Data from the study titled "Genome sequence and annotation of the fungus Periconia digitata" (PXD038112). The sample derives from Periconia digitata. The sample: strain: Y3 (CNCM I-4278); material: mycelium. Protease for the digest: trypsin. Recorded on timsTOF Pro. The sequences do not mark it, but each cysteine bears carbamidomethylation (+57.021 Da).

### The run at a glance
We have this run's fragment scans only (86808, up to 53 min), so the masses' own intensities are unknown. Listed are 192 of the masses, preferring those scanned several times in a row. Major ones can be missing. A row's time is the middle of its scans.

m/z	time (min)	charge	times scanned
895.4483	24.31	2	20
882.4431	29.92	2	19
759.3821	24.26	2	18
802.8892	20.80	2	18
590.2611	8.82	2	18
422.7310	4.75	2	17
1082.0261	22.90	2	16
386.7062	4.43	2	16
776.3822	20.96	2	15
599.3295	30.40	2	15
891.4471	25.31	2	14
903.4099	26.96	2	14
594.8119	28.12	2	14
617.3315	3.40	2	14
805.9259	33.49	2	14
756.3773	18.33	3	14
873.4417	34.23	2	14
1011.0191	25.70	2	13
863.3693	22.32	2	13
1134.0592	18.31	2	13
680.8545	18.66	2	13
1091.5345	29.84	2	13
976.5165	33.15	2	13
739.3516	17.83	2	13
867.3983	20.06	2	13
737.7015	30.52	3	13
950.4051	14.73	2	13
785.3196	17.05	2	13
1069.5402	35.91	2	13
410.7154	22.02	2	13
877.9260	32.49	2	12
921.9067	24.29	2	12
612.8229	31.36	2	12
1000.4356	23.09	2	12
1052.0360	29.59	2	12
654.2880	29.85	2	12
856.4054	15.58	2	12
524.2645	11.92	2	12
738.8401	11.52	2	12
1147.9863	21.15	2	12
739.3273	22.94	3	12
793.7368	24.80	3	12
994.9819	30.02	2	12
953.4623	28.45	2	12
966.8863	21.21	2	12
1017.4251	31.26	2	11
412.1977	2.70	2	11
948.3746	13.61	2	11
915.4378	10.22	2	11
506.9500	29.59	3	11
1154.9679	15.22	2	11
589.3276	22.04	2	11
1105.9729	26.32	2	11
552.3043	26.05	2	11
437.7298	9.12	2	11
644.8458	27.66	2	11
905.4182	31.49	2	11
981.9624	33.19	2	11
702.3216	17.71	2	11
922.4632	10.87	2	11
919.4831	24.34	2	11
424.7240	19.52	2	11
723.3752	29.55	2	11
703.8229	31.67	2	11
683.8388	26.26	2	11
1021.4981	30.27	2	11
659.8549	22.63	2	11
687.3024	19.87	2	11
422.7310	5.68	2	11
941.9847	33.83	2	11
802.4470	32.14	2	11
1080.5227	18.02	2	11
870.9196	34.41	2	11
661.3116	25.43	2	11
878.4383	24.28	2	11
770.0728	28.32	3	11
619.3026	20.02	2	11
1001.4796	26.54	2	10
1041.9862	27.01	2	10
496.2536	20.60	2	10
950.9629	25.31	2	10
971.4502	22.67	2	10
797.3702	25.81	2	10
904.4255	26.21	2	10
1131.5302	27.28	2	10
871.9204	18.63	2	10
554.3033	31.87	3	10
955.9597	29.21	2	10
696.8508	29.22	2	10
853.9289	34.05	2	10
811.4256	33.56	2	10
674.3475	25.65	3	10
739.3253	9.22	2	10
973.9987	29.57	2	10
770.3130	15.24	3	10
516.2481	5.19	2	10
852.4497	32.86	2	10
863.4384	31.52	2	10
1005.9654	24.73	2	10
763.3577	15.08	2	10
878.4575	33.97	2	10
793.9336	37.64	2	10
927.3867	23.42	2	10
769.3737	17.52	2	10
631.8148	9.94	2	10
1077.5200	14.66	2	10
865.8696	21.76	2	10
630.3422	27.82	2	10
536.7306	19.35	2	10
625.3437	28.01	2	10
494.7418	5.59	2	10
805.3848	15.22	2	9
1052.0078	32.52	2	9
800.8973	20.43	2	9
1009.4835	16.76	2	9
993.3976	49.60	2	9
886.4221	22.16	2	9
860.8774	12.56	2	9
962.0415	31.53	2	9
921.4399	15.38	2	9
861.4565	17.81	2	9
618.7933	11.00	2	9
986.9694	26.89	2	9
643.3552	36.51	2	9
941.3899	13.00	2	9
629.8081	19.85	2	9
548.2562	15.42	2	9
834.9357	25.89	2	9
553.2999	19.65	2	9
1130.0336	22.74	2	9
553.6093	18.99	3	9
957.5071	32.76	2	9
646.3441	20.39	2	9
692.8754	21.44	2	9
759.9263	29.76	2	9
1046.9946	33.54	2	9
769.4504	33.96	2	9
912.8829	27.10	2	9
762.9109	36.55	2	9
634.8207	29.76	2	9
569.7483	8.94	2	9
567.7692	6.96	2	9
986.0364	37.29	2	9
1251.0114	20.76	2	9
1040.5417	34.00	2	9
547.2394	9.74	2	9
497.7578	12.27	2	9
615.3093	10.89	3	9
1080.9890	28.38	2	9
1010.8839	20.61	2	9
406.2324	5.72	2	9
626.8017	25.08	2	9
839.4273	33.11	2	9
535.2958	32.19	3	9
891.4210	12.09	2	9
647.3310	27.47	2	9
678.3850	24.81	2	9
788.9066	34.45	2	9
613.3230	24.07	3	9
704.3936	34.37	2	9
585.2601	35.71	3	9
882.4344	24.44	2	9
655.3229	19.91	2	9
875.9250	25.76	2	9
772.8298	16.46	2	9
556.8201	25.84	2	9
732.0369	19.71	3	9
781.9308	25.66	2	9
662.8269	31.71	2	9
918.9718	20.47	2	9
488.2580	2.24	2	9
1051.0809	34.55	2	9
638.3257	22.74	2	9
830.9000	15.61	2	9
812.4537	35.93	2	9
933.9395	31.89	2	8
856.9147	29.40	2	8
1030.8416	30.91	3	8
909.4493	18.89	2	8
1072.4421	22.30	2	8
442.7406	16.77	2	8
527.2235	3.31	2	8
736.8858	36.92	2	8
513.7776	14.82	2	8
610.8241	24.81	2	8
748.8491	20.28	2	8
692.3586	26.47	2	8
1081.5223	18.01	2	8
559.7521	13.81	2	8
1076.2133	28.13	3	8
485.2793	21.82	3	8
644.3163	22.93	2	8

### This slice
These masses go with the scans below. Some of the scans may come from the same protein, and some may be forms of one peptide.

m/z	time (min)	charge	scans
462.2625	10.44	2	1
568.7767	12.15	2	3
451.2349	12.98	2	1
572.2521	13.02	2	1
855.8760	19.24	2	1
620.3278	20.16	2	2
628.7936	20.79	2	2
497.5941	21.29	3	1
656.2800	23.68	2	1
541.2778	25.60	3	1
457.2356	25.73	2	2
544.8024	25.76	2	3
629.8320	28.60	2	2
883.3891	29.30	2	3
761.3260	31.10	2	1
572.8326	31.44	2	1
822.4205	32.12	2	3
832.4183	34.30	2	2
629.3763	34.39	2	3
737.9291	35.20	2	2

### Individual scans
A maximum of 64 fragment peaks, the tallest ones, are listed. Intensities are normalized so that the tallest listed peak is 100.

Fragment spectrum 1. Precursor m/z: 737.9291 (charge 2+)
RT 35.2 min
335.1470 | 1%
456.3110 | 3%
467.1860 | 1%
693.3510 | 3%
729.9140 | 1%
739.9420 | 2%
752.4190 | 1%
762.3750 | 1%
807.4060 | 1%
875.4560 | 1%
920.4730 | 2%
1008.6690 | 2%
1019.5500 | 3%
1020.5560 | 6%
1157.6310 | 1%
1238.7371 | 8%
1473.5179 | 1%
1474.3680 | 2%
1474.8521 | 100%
Fragment assignments:
- y4, 456.3110
- y9, 1008.6690
- y11 +DD, 1238.7371
- b4, 467.1860
- b6 +II, 693.3510
- b7 +N, 807.4060
- b8 +I, 920.4730
- b9 +V, 1019.5500
- parent, 1474.8521
Possible identities:
* HVDDIINIVPVIK [99%]

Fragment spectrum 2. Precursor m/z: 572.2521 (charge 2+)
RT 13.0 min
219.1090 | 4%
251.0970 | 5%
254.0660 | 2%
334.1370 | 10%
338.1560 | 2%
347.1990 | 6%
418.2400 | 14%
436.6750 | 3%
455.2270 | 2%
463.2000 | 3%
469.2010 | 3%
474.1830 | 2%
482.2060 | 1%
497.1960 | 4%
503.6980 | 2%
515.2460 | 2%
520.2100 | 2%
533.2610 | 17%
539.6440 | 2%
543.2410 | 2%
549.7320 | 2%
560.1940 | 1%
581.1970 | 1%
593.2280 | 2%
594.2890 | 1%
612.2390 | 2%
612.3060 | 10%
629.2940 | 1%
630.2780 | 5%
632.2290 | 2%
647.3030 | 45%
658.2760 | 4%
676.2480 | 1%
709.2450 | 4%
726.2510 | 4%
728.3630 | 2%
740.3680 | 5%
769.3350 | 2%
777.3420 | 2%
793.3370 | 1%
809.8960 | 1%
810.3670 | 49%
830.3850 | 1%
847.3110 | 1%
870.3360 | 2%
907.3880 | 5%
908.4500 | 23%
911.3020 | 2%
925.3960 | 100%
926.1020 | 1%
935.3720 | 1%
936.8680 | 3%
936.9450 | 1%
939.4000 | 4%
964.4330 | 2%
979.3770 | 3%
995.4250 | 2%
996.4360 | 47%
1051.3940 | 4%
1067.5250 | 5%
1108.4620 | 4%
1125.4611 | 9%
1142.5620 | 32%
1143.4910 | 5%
Fragment assignments:
- y3 +ATR, 347.1990
- y4 +A, 418.2400
- y5 +D, 533.2610
- y6 +N, 647.3030
- y7 +Y, 810.3670
- y8 +D, 925.3960
- y8^2, 463.2000
- y9 +A, 996.4360
- b2 +FA, 219.1090
- b3 +D, 334.1370
- b4 +Y, 497.1960
- y5-18, 515.2460
- y6-18, 629.2940
- y6-17, 630.2780
- y7-17, 793.3370
- y8-18, 907.3880
- b5-18, 593.2280
- b6-17, 709.2450
- a4, 469.2010
- parent, 1143.4910
Possible identities:
* FADYNDAATR [99%]

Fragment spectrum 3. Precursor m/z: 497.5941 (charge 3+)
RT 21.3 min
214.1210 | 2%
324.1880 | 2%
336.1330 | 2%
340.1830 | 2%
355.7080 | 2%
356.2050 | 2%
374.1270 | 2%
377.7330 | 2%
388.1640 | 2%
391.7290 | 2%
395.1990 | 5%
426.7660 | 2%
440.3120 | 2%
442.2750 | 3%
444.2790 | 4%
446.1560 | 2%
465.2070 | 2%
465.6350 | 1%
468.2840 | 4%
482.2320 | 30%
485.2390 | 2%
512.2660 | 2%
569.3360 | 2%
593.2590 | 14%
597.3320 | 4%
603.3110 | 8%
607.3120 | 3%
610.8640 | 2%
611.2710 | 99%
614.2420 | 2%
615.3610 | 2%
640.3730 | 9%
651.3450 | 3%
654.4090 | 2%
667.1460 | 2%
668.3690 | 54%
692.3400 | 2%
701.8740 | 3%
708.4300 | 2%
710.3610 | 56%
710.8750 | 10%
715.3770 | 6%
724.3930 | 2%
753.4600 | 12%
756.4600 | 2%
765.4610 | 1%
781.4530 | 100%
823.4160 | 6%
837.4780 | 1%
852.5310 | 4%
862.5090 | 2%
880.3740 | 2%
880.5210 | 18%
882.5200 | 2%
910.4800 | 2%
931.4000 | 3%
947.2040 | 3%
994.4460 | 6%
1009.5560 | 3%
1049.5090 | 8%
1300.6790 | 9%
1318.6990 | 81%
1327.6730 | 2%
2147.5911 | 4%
Fragment assignments:
- y3 +YGR, 395.1990
- y4 +S, 482.2320
- y5 +E, 611.2710
- y7 +LV, 823.4160
- y9 +PE, 1049.5090
- y10^2 +R, 603.3110
- y11 +L, 1318.6990
- b4, 442.2750
- b6 +PE, 668.3690
- b7 +L, 781.4530
- b8 +V, 880.5210
- b9 +E, 1009.5560
- y4-17, 465.2070
- y5-18, 593.2590
- y6-18, 692.3400
- y11-18, 1300.6790
- y12-17^2, 701.8740
- b6-17, 651.3450
- b8-18, 862.5090
- a6, 640.3730
- internal PEL, 340.1830
Possible identities:
* ATLRPELVESYGR [99%]

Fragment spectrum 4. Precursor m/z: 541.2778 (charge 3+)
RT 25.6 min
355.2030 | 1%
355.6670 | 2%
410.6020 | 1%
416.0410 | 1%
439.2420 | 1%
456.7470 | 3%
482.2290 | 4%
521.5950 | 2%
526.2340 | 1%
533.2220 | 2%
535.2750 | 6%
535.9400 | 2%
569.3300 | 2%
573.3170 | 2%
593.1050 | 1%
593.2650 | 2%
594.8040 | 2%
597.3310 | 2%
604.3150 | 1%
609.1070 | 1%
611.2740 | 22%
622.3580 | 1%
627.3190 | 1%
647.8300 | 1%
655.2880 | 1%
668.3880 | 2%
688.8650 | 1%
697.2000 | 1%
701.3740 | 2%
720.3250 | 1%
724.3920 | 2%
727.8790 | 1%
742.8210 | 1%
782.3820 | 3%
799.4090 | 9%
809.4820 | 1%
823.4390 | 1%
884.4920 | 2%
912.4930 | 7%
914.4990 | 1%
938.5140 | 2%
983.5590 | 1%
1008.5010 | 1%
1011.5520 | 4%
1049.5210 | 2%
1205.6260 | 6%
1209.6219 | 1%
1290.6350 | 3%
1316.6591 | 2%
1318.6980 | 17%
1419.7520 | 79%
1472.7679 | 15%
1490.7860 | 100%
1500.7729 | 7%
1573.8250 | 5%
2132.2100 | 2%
Compared with scan 3, this peptide measures about 131.05 Da heavier. Recurring here: scan 3's y4, y5, y9 and y11. Moved by the same mass: that scan's b4 to 573.3170 (b5 here), b6 to 799.4090 (b7 here), b7 to 912.4930 (b8 here), b8 to 1011.5520 (b9 here).
Fragment assignments:
- y4, 482.2290
- y5 +E, 611.2740
- y7 +LV, 823.4390
- y9 +PE, 1049.5210
- y10 +R, 1205.6260
- y11 +L, 1318.6980
- y12 +T, 1419.7520
- y13 +A, 1490.7860
- b5, 573.3170
- b7 +PE, 799.4090
- b8 +L, 912.4930
- b8^2, 456.7470
- b9 +V, 1011.5520
- y5-18, 593.2650
- y10-17^2, 594.8040
- y12-18^2, 701.3740
- y13-18, 1472.7679
- b7-17, 782.3820
- b11-18, 1209.6219
- a8, 884.4920
- a9, 983.5590
- parent-18^3, 535.2750
Possible identities:
* MATLRPELVESYGR [99%]

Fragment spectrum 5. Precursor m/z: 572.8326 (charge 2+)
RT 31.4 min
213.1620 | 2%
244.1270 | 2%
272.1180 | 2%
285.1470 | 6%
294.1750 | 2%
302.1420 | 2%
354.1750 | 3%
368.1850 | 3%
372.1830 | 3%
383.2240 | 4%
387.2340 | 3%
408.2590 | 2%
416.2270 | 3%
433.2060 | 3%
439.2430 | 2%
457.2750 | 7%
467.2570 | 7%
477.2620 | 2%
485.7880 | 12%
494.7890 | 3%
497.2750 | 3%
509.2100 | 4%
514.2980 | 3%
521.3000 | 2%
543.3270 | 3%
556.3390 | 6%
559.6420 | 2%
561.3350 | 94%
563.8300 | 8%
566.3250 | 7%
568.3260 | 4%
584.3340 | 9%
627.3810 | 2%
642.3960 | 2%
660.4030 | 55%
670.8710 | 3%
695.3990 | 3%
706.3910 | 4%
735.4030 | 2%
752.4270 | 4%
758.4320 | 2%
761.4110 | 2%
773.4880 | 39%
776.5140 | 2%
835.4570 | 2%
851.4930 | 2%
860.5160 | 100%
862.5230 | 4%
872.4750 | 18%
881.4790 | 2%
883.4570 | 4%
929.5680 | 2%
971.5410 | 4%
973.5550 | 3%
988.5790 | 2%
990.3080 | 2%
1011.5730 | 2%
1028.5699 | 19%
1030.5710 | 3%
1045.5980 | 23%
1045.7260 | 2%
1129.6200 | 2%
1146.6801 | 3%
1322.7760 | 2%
Fragment assignments:
- y2 +FK, 294.1750
- y5 +PGI, 561.3350
- y6 +V, 660.4030
- y7 +I, 773.4880
- y8 +S, 860.5160
- y9 +Q, 988.5790
- y9^2, 494.7890
- y10 +G, 1045.5980
- b4, 372.1830
- b6 +IV, 584.3340
- b9 +PGI, 851.4930
- y9-17, 971.5410
- y9-18^2, 485.7880
- y10-17, 1028.5699
- y10-18^2, 514.2980
- b4-18, 354.1750
- b5-18, 467.2570
- b6-18, 566.3250
- a6, 556.3390
- parent-18^2, 563.8300
Possible identities:
* VGQSIVPGIFK [99%]

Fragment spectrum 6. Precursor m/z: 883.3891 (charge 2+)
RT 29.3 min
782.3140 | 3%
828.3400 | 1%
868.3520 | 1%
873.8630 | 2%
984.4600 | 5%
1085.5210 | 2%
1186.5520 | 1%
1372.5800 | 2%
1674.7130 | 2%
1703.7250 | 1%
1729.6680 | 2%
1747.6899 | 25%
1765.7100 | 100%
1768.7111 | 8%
Fragment assignments:
- y8, 984.4600
- y9 +T, 1085.5210
- y10 +T, 1186.5520
- b7, 782.3140
Possible identities:
* YEGTETTPLSDYDFK [60%]

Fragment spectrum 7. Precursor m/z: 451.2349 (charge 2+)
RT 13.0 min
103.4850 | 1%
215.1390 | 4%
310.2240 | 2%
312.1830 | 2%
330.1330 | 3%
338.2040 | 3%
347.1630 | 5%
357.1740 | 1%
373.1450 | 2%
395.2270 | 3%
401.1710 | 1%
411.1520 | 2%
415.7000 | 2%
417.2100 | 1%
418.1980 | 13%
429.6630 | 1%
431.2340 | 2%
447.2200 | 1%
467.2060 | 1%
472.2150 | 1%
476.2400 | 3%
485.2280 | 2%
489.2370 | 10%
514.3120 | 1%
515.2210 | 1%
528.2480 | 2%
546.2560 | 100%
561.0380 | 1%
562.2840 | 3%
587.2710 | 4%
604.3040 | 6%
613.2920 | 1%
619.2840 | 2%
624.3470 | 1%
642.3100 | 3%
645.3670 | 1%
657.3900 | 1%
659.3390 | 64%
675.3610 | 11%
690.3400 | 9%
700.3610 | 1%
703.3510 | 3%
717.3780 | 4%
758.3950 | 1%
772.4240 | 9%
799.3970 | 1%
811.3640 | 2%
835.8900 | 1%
Fragment assignments:
- y3 +GDR, 347.1630
- y4 +A, 418.1980
- y5 +A, 489.2370
- y6 +G, 546.2560
- y7 +I, 659.3390
- y8 +L, 772.4240
- y3-17, 330.1330
- y4-17, 401.1710
- y5-17, 472.2150
- y6-18, 528.2480
- y7-17, 642.3100
- b3-18, 338.2040
- b4-18, 395.2270
- a2, 215.1390
Possible identities:
* ELIGAAGDR [99%]

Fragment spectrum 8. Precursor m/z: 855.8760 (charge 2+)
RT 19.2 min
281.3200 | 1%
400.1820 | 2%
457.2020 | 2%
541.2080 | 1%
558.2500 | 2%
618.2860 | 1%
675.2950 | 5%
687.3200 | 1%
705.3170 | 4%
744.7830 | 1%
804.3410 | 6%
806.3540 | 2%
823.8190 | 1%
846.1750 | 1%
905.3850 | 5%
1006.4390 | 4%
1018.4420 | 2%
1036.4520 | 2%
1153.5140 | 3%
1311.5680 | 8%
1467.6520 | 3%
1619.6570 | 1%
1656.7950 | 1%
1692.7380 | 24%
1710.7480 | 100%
Fragment assignments:
- y6, 618.2860
- y7 +G, 675.2950
- y8 +E, 804.3410
- y9 +T, 905.3850
- y10 +T, 1006.4390
- y11 +F, 1153.5140
- y13 +GT, 1311.5680
- y15 +GV, 1467.6520
- b5, 400.1820
- b6 +G, 457.2020
- b7 +T, 558.2500
- b8 +F, 705.3170
- b9 +T, 806.3540
- b11 +TE, 1036.4520
- b8-18, 687.3200
- b11-18, 1018.4420
- parent, 1710.7480
Possible identities:
* GADGVGTFTTEGGDEAAR [99%]

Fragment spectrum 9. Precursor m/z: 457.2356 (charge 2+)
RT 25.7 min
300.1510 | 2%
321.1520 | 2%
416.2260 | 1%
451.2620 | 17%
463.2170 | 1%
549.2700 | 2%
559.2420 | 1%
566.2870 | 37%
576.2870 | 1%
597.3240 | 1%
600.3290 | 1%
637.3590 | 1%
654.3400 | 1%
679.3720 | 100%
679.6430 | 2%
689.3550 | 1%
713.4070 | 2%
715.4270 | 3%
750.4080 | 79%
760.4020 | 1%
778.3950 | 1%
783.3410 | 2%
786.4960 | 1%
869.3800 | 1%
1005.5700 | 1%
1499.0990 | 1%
Fragment assignments:
- y3 +LYR, 451.2620
- y4 +D, 566.2870
- y5 +L, 679.3720
- y6 +A, 750.4080
- b4, 463.2170
- y2-17, 321.1520
- internal ALD, 300.1510
Possible identities:
* YALDLYR [98%]

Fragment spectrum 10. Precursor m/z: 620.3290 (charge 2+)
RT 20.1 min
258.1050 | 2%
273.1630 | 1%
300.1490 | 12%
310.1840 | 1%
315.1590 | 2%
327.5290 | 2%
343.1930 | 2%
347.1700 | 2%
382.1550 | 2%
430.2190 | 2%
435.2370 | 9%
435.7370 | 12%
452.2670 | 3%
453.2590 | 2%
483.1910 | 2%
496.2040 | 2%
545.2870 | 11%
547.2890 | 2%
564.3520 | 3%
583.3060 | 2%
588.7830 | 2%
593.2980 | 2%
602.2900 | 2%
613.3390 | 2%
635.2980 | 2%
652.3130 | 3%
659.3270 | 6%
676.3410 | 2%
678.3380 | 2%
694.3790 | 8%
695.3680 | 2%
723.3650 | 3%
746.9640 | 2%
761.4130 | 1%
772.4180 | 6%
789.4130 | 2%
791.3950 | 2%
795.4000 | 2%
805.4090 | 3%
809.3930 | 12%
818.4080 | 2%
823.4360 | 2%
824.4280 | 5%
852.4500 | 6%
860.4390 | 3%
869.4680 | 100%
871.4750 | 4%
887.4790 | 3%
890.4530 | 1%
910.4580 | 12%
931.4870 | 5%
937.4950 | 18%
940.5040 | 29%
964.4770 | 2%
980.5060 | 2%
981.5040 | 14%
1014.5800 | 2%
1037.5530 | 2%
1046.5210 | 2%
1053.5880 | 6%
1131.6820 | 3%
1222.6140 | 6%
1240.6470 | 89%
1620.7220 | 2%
Fragment assignments:
- y5, 545.2870
- y6 +N, 659.3270
- y7 +L, 772.4180
- y8 +P, 869.4680
- y8^2, 435.2370
- y9 +A, 940.5040
- y10 +I, 1053.5880
- b7, 695.3680
- y11-17^2, 583.3060
- b7-17, 678.3380
Possible identities:
* GEIAPLNPTEAK [99%]

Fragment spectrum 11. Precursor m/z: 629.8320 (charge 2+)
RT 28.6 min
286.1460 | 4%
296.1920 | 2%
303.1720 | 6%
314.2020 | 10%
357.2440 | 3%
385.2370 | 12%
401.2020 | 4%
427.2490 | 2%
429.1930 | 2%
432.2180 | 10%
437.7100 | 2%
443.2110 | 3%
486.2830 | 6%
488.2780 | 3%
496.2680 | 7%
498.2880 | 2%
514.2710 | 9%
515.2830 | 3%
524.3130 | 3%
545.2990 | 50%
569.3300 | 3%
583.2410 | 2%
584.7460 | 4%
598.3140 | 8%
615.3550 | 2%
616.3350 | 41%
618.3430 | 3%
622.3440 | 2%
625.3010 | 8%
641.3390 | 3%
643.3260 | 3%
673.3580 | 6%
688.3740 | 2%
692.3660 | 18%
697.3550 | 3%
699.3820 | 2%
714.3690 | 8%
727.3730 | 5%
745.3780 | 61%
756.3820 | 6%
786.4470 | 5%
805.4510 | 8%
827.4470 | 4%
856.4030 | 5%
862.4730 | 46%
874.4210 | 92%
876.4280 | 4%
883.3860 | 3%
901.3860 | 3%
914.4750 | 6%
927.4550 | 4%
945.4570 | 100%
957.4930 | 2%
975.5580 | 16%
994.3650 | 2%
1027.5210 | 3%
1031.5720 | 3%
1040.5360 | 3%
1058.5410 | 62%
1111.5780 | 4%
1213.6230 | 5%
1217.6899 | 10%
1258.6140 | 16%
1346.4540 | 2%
Fragment assignments:
- y3 +AGR, 303.1720
- y4 +E, 432.2180
- y5 +L, 545.2990
- y6 +A, 616.3350
- y7 +E, 745.3780
- y8 +E, 874.4210
- y8^2, 437.7100
- y9 +A, 945.4570
- y10 +L, 1058.5410
- b3 +SLL, 314.2020
- b4 +A, 385.2370
- b6 +EE, 643.3260
- b7 +A, 714.3690
- b8 +L, 827.4470
- b10 +EA, 1027.5210
- y3-17, 286.1460
- y7-18, 727.3730
- y8-18, 856.4030
- y8-17^2, 429.1930
- y9-18, 927.4550
- y10-18, 1040.5360
- b3-18, 296.1920
- b5-18, 496.2680
- a4, 357.2440
- internal LLAE, 427.2490
- internal LAEE, 443.2110
Possible identities:
* SLLAEEALEAGR [99%]

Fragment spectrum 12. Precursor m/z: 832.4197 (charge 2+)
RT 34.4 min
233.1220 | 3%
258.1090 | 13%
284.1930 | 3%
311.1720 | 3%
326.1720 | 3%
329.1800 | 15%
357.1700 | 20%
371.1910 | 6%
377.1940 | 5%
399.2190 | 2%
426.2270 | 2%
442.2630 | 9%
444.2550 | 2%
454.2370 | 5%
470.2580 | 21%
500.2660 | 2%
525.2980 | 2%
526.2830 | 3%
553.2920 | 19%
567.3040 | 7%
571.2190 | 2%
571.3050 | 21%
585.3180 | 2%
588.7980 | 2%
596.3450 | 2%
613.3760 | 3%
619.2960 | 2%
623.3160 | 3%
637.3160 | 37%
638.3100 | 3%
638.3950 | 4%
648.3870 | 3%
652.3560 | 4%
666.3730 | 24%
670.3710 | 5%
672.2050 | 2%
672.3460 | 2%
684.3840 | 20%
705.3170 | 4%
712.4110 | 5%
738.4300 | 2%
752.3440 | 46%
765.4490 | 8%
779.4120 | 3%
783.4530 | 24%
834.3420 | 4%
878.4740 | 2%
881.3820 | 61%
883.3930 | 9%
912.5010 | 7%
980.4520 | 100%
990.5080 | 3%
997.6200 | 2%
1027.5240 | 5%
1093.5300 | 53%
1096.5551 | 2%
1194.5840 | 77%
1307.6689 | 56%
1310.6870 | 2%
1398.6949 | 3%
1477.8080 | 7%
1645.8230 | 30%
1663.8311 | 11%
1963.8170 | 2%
Fragment assignments:
- y3 +TEK, 377.1940
- y5 +PY, 637.3160
- y6 +D, 752.3440
- y7 +E, 881.3820
- y8 +V, 980.4520
- y9 +L, 1093.5300
- y10 +T, 1194.5840
- y11 +L, 1307.6689
- b3 +ADA, 258.1090
- b4 +V, 357.1700
- b5 +L, 470.2580
- b6 +T, 571.3050
- b7 +L, 684.3840
- b8 +V, 783.4530
- b9 +E, 912.5010
- b10 +D, 1027.5240
- y5-18, 619.2960
- y10-18^2, 588.7980
- b6-18, 553.2920
- b7-18, 666.3730
- b8-18, 765.4490
- a4, 329.1800
- a5, 442.2630
- parent, 1663.8311
- internal AVL, 284.1930
- internal DAVL, 399.2190
Possible identities:
* ADAVLTLVEDPYTEK [99%]

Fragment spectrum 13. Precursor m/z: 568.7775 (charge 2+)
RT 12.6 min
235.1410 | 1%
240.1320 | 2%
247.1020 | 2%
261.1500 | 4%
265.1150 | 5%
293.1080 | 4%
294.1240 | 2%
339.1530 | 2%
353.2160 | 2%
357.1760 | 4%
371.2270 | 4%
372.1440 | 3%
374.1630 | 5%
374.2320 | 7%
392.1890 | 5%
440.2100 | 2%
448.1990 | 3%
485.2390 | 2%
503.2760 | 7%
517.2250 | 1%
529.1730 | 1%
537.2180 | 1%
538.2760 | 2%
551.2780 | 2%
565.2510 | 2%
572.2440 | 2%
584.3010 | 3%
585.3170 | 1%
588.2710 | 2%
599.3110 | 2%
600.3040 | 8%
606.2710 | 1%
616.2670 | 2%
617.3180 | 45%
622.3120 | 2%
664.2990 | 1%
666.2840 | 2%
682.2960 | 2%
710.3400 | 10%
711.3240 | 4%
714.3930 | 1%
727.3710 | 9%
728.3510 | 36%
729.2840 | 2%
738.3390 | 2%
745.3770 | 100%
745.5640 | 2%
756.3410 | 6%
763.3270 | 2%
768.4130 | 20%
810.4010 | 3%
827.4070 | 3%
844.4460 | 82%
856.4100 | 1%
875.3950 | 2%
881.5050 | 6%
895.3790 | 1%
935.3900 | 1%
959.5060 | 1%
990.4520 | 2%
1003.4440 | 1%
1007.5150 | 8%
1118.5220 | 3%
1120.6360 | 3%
Fragment assignments:
- y2 +NK, 261.1500
- y3 +L, 374.2320
- y4 +E, 503.2760
- y5 +N, 617.3180
- y6 +Q, 745.3770
- y7 +V, 844.4460
- y8 +Y, 1007.5150
- b2 +EY, 293.1080
- b3 +V, 392.1890
- b6 +QNE, 763.3270
- b8 +LN, 990.4520
- y5-18, 599.3110
- y5-17, 600.3040
- y6-18, 727.3710
- y6-17, 728.3510
- y7-17, 827.4070
- b3-18, 374.1630
- b5-18, 616.2670
- a2, 265.1150
- internal NEL, 357.1760
Possible identities:
* EYVQNELNK [99%]

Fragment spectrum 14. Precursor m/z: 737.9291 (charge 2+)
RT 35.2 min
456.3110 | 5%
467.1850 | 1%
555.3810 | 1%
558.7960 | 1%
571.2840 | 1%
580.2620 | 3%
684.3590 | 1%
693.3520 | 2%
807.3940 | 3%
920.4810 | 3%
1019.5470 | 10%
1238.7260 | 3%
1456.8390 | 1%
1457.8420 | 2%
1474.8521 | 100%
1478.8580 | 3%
Same precursor as scan 1 and at about the same time. Shared peaks include that scan's b4, b6, b7, b8, b9, y4 and y11.
Fragment assignments:
- y4, 456.3110
- y5 +V, 555.3810
- y11, 1238.7260
- b4, 467.1850
- b5 +I, 580.2620
- b6 +I, 693.3520
- b7 +N, 807.3940
- b8 +I, 920.4810
- b9 +V, 1019.5470
- b10^2 +P, 558.7960
- parent, 1474.8521
Possible identities:
* HVDDIINIVPVIK [99%]

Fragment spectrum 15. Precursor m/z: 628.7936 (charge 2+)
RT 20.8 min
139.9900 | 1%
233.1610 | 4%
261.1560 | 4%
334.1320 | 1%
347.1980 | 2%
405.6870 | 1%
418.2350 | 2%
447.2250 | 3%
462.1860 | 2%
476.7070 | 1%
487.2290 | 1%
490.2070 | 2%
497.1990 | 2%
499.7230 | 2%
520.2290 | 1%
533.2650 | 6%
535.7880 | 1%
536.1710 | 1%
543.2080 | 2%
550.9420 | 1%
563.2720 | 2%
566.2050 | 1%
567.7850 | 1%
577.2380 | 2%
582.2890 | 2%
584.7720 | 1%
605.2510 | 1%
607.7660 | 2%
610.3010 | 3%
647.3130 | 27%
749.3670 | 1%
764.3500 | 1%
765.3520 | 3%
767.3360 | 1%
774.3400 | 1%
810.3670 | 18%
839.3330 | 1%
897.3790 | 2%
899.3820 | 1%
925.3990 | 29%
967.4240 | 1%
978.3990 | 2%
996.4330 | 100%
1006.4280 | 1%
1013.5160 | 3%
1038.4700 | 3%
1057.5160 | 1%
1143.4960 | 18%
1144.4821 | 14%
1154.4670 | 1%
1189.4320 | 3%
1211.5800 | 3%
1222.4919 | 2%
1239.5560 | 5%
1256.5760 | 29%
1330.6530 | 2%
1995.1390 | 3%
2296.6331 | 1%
Relative to scan 2, the neutral mass is about 113.08 Da heavier. Shared peaks include scan 2's y3, y4, y5, y6, y7, y8 and y9. Moved by the same mass: that scan's b3 to 447.2250 (b4 here).
Fragment assignments:
- y3 +ATR, 347.1980
- y4 +A, 418.2350
- y5 +D, 533.2650
- y6 +N, 647.3130
- y7 +Y, 810.3670
- y7^2, 405.6870
- y8 +D, 925.3990
- y9 +A, 996.4330
- y10 +F, 1143.4960
- b2 +LF, 261.1560
- b4 +AD, 447.2250
- b7 +YND, 839.3330
- y9-17^2, 490.2070
- a2, 233.1610
- parent, 1256.5760
- internal FADY, 497.1990
Possible identities:
* LFADYNDAATR [99%]

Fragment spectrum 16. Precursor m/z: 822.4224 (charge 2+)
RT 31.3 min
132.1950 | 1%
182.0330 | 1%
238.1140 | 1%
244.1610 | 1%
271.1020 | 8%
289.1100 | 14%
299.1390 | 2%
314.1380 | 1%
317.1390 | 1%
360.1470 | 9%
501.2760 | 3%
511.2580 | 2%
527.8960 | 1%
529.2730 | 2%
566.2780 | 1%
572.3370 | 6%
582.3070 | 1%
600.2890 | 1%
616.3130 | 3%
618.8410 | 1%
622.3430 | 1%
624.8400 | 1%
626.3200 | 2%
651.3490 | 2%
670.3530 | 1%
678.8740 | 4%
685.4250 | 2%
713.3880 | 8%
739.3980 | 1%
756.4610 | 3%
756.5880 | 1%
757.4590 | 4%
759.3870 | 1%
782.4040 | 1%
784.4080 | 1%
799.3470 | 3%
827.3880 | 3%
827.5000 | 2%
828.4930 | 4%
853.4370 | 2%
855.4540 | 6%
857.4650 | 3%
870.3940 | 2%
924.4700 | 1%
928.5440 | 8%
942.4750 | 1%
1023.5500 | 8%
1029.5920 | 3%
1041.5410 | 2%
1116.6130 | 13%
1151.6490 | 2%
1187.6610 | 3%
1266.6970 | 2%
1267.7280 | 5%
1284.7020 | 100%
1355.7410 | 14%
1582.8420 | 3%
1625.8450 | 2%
Fragment assignments: no assignments
Possible identities: unidentified

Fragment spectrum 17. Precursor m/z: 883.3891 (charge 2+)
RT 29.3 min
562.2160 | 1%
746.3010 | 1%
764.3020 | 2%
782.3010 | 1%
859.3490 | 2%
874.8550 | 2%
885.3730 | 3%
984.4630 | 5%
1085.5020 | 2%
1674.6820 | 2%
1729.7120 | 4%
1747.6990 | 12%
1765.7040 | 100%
Fragment assignments:
- y8, 984.4630
- y9 +T, 1085.5020
- b5-18, 562.2160
- b7-18, 764.3020
Possible identities:
* YEGTETTPLSDYDFK [60%]

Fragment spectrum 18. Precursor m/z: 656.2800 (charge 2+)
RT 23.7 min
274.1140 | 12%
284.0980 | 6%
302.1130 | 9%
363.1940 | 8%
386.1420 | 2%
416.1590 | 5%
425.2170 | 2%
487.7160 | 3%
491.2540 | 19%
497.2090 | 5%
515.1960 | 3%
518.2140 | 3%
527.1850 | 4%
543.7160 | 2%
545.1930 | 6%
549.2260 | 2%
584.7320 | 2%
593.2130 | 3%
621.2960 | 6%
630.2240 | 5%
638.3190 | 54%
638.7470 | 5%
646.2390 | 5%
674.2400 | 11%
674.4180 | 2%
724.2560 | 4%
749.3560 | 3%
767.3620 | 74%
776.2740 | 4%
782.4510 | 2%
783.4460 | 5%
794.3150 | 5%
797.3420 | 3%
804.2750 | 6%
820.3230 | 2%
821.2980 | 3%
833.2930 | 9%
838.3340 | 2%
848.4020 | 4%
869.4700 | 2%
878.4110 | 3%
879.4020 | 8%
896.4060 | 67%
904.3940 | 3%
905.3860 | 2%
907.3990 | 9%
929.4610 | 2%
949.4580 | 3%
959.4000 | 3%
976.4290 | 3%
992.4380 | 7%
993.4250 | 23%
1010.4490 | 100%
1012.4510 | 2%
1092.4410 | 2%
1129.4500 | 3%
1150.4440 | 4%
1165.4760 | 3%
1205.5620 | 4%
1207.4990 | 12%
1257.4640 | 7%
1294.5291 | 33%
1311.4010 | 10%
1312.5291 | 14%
Fragment assignments:
- y3 +STR, 363.1940
- y4 +Q, 491.2540
- y5 +F, 638.3190
- y6 +E, 767.3620
- y7 +E, 896.4060
- y8 +N, 1010.4490
- b2 +DW, 302.1130
- b3 +N, 416.1590
- b4 +E, 545.1930
- b5 +E, 674.2400
- b6 +F, 821.2980
- y5-17, 621.2960
- y6-18, 749.3560
- y7-18, 878.4110
- y8-18, 992.4380
- y8-17, 993.4250
- y8-17^2, 497.2090
- b2-18, 284.0980
- b4-18, 527.1850
- b6-17, 804.2750
- a2, 274.1140
- a5, 646.2390
Possible identities:
* DWNEEFQSTR [99%]

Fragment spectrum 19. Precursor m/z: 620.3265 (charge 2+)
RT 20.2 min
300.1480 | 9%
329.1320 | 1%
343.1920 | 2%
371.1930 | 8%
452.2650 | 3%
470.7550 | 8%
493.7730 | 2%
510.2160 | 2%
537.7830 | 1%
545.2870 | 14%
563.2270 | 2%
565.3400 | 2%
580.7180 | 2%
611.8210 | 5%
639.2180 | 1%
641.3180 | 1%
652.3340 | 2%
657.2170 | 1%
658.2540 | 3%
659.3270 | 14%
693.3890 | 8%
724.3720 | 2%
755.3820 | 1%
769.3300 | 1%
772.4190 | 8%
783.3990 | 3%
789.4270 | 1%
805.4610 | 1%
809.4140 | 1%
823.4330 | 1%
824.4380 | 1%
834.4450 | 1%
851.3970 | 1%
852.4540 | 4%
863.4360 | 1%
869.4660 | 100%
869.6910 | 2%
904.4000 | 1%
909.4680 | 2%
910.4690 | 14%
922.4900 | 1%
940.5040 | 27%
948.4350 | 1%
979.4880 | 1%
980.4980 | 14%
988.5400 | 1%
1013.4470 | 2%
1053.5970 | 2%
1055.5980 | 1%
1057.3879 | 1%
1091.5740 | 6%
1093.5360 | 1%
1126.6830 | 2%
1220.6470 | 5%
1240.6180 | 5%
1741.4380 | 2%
The same precursor as scan 10 and at about the same time. Shared peaks include scan 10's y5, y6, y7, y8, y9 and y10.
Fragment assignments:
- y5, 545.2870
- y6 +N, 659.3270
- y7 +L, 772.4190
- y8 +P, 869.4660
- y9 +A, 940.5040
- y9^2, 470.7550
- y10 +I, 1053.5970
- b3 +GEI, 300.1480
- b4 +A, 371.1930
- b11, 1093.5360
- y6-18, 641.3180
- y7-17, 755.3820
- y8-17, 852.4540
- y9-18, 922.4900
- a4, 343.1920
- parent-17^2, 611.8210
Possible identities:
* GEIAPLNPTEAK [99%]

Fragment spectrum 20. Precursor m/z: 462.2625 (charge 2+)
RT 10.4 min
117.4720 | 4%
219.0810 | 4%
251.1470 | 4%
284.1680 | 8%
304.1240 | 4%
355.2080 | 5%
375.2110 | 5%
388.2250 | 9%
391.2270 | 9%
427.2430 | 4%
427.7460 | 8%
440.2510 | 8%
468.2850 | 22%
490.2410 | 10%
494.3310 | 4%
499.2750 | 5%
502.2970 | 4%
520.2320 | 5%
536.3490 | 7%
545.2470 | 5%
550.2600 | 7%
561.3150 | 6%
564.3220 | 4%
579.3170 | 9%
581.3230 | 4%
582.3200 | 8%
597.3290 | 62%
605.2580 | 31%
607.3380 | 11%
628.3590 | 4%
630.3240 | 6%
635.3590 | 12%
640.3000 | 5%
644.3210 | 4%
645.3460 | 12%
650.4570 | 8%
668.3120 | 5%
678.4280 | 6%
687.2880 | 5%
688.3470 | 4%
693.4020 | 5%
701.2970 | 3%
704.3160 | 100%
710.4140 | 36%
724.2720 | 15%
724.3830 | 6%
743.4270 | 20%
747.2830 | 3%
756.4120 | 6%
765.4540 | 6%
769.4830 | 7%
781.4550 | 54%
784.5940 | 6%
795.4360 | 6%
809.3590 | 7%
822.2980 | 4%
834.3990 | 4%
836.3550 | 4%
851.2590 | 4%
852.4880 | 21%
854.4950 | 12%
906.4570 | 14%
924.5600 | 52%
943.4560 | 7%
Fragment assignments:
- y2 +HK, 284.1680
- y3 +A, 355.2080
- y4 +L, 468.2850
- y5 +E, 597.3290
- y6 +L, 710.4140
- y7 +A, 781.4550
- y7^2, 391.2270
- y8 +A, 852.4880
- y5-18, 579.3170
- y6-17, 693.4020
Possible identities:
* AAALELAHK [99%]

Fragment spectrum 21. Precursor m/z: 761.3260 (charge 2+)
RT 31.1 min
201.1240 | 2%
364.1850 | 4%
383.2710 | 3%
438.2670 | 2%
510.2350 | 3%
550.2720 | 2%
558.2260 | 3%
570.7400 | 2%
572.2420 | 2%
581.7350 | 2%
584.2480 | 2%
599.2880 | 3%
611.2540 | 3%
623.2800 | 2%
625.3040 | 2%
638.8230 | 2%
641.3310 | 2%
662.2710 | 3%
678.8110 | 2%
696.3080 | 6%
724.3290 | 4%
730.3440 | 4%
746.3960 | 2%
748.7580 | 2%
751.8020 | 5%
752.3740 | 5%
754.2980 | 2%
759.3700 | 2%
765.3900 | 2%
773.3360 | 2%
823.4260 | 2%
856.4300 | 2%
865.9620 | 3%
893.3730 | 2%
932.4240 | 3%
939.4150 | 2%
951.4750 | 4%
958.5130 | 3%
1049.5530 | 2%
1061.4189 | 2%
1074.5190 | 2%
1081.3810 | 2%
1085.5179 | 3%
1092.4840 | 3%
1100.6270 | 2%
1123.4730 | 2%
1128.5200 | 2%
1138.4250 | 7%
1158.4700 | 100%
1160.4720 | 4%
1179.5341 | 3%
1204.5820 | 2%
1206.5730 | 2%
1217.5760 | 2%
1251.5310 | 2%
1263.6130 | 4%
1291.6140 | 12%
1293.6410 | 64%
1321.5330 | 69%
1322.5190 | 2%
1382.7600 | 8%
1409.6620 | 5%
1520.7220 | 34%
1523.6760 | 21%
Fragment assignments:
- y8, 1061.4189
- y9 +P, 1158.4700
- y10 +Y, 1321.5330
- b2 +SL, 201.1240
- b3 +Y, 364.1850
- y9-18^2, 570.7400
Possible identities:
* SLYPECDFSFEK [90%]

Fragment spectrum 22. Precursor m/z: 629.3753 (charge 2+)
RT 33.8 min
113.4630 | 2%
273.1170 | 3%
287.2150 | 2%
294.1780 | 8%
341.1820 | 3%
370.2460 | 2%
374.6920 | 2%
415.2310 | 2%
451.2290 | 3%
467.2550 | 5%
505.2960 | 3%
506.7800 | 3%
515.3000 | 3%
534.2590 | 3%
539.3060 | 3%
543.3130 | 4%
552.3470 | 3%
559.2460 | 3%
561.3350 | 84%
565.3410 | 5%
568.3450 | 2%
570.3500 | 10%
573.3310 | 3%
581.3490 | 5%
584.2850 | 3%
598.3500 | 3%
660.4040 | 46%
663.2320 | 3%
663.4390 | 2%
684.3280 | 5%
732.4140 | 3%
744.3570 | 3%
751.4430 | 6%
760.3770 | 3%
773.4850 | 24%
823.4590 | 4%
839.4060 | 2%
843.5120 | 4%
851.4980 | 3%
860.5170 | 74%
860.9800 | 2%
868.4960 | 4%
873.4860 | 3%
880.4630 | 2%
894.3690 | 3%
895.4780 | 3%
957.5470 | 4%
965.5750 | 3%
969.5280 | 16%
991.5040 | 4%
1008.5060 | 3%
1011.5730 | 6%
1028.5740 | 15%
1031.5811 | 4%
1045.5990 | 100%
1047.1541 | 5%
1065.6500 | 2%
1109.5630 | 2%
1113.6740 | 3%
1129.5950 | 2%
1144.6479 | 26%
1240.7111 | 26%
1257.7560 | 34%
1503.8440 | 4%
Compared with scan 5, the neutral mass is about 113.09 Da heavier. The peaks in common include scan 5's y2, y5, y6, y7, y8 and y10.
Fragment assignments:
- y2 +FK, 294.1780
- y5 +PGI, 561.3350
- y6 +V, 660.4040
- y7 +I, 773.4850
- y8 +S, 860.5170
- y10 +GQ, 1045.5990
- b6, 598.3500
- b9 +VPG, 851.4980
- y10-17, 1028.5740
- b5-18, 467.2550
- internal GQS, 273.1170
- internal PGIF, 415.2310
Possible identities:
* IVGQSIVPGIFK [99%]

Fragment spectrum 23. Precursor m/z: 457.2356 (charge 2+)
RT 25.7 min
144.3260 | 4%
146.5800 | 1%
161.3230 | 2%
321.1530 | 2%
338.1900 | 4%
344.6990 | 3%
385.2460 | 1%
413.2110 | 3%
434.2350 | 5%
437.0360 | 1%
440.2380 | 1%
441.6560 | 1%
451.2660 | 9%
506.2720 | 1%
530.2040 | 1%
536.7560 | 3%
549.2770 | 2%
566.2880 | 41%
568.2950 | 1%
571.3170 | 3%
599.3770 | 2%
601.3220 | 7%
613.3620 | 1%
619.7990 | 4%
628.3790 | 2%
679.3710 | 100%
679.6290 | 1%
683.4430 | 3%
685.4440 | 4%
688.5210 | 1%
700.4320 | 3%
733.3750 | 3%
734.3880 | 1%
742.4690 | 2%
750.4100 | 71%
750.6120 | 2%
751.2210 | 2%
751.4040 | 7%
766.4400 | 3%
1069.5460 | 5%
Same precursor as scan 9 and at about the same time. The peaks in common include that scan's y3, y4, y5 and y6.
Fragment assignments:
- y3 +LYR, 451.2660
- y4 +D, 566.2880
- y5 +L, 679.3710
- y6 +A, 750.4100
- y2-17, 321.1530
- y3-17, 434.2350
- y4-17, 549.2770
- y6-17, 733.3750
Possible identities:
* YALDLYR [99%]

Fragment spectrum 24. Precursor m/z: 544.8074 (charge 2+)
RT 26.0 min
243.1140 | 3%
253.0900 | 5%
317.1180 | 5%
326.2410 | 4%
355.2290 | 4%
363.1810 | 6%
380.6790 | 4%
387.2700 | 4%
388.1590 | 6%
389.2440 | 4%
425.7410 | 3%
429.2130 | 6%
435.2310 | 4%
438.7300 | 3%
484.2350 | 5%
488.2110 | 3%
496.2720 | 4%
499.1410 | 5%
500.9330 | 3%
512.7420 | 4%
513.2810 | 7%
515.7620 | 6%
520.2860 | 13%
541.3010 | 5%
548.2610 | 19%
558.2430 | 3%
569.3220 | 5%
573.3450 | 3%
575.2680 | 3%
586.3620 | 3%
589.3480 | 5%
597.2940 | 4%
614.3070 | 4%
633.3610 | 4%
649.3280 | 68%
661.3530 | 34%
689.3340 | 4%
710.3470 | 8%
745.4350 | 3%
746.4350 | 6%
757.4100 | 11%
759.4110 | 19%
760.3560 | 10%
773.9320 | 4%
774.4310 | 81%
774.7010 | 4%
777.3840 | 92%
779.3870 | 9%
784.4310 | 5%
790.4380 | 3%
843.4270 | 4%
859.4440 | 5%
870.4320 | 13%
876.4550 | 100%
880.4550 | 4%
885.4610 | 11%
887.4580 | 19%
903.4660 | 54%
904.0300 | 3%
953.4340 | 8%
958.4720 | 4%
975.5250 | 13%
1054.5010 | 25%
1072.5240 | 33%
Fragment assignments:
- y3 +ITR, 389.2440
- y4 +M, 520.2860
- y5 +E, 649.3280
- y6 +Q, 777.3840
- y7 +V, 876.4550
- y7^2, 438.7300
- y8 +V, 975.5250
- b5, 569.3220
- y6-17, 760.3560
- y6-17^2, 380.6790
- internal VQEM, 488.2110
Possible identities:
* LVVQEMITR [99%]

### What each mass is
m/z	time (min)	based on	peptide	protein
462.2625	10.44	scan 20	AAALELAHK	CLU1
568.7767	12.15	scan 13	EYVQNELNK	CLU1
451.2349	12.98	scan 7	ELIGAAGDR	CLU1
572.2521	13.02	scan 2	FADYNDAATR	CLU1
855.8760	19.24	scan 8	GADGVGTFTTEGGDEAAR	CLU1
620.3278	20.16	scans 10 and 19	GEIAPLNPTEAK	CLU1
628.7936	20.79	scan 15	LFADYNDAATR	CLU1
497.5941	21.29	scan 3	ATLRPELVESYGR	CLU1
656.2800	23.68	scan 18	DWNEEFQSTR	CLU1
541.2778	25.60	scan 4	MATLRPELVESYGR	CLU1
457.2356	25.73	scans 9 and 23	YALDLYR	CLU1
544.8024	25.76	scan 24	LVVQEMITR	CLU1
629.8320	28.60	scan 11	SLLAEEALEAGR	CLU1
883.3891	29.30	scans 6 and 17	YEGTETTPLSDYDFK (uncertain)	CLU1, if the peptide is right
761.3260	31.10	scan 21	SLYPECDFSFEK	CLU1
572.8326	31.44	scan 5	VGQSIVPGIFK	CLU1
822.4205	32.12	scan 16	no label	-
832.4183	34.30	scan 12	ADAVLTLVEDPYTEK	CLU1
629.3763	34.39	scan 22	IVGQSIVPGIFK	CLU1
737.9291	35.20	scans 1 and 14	HVDDIINIVPVIK	CLU1

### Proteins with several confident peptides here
- Scans 1, 2, 3, 4, 5, 7, 8, 9, 10, 11, 12, 13, 14, 15, 18, 19, 20, 21, 22, 23 and 24: 18 peptides of Clustered mitochondria protein homolog (CLU1, A0A9W4UD94). These scans cover residues 106-120, 131-139, 347-356, 376-386, 394-405, 420-437, 473-484, 555-561, 593-606, 611-619, 764-772, 820-831, 939-951, 957-968 and 1019-1027 of its 1273 residues. Scans 6 and 17 may belong here too.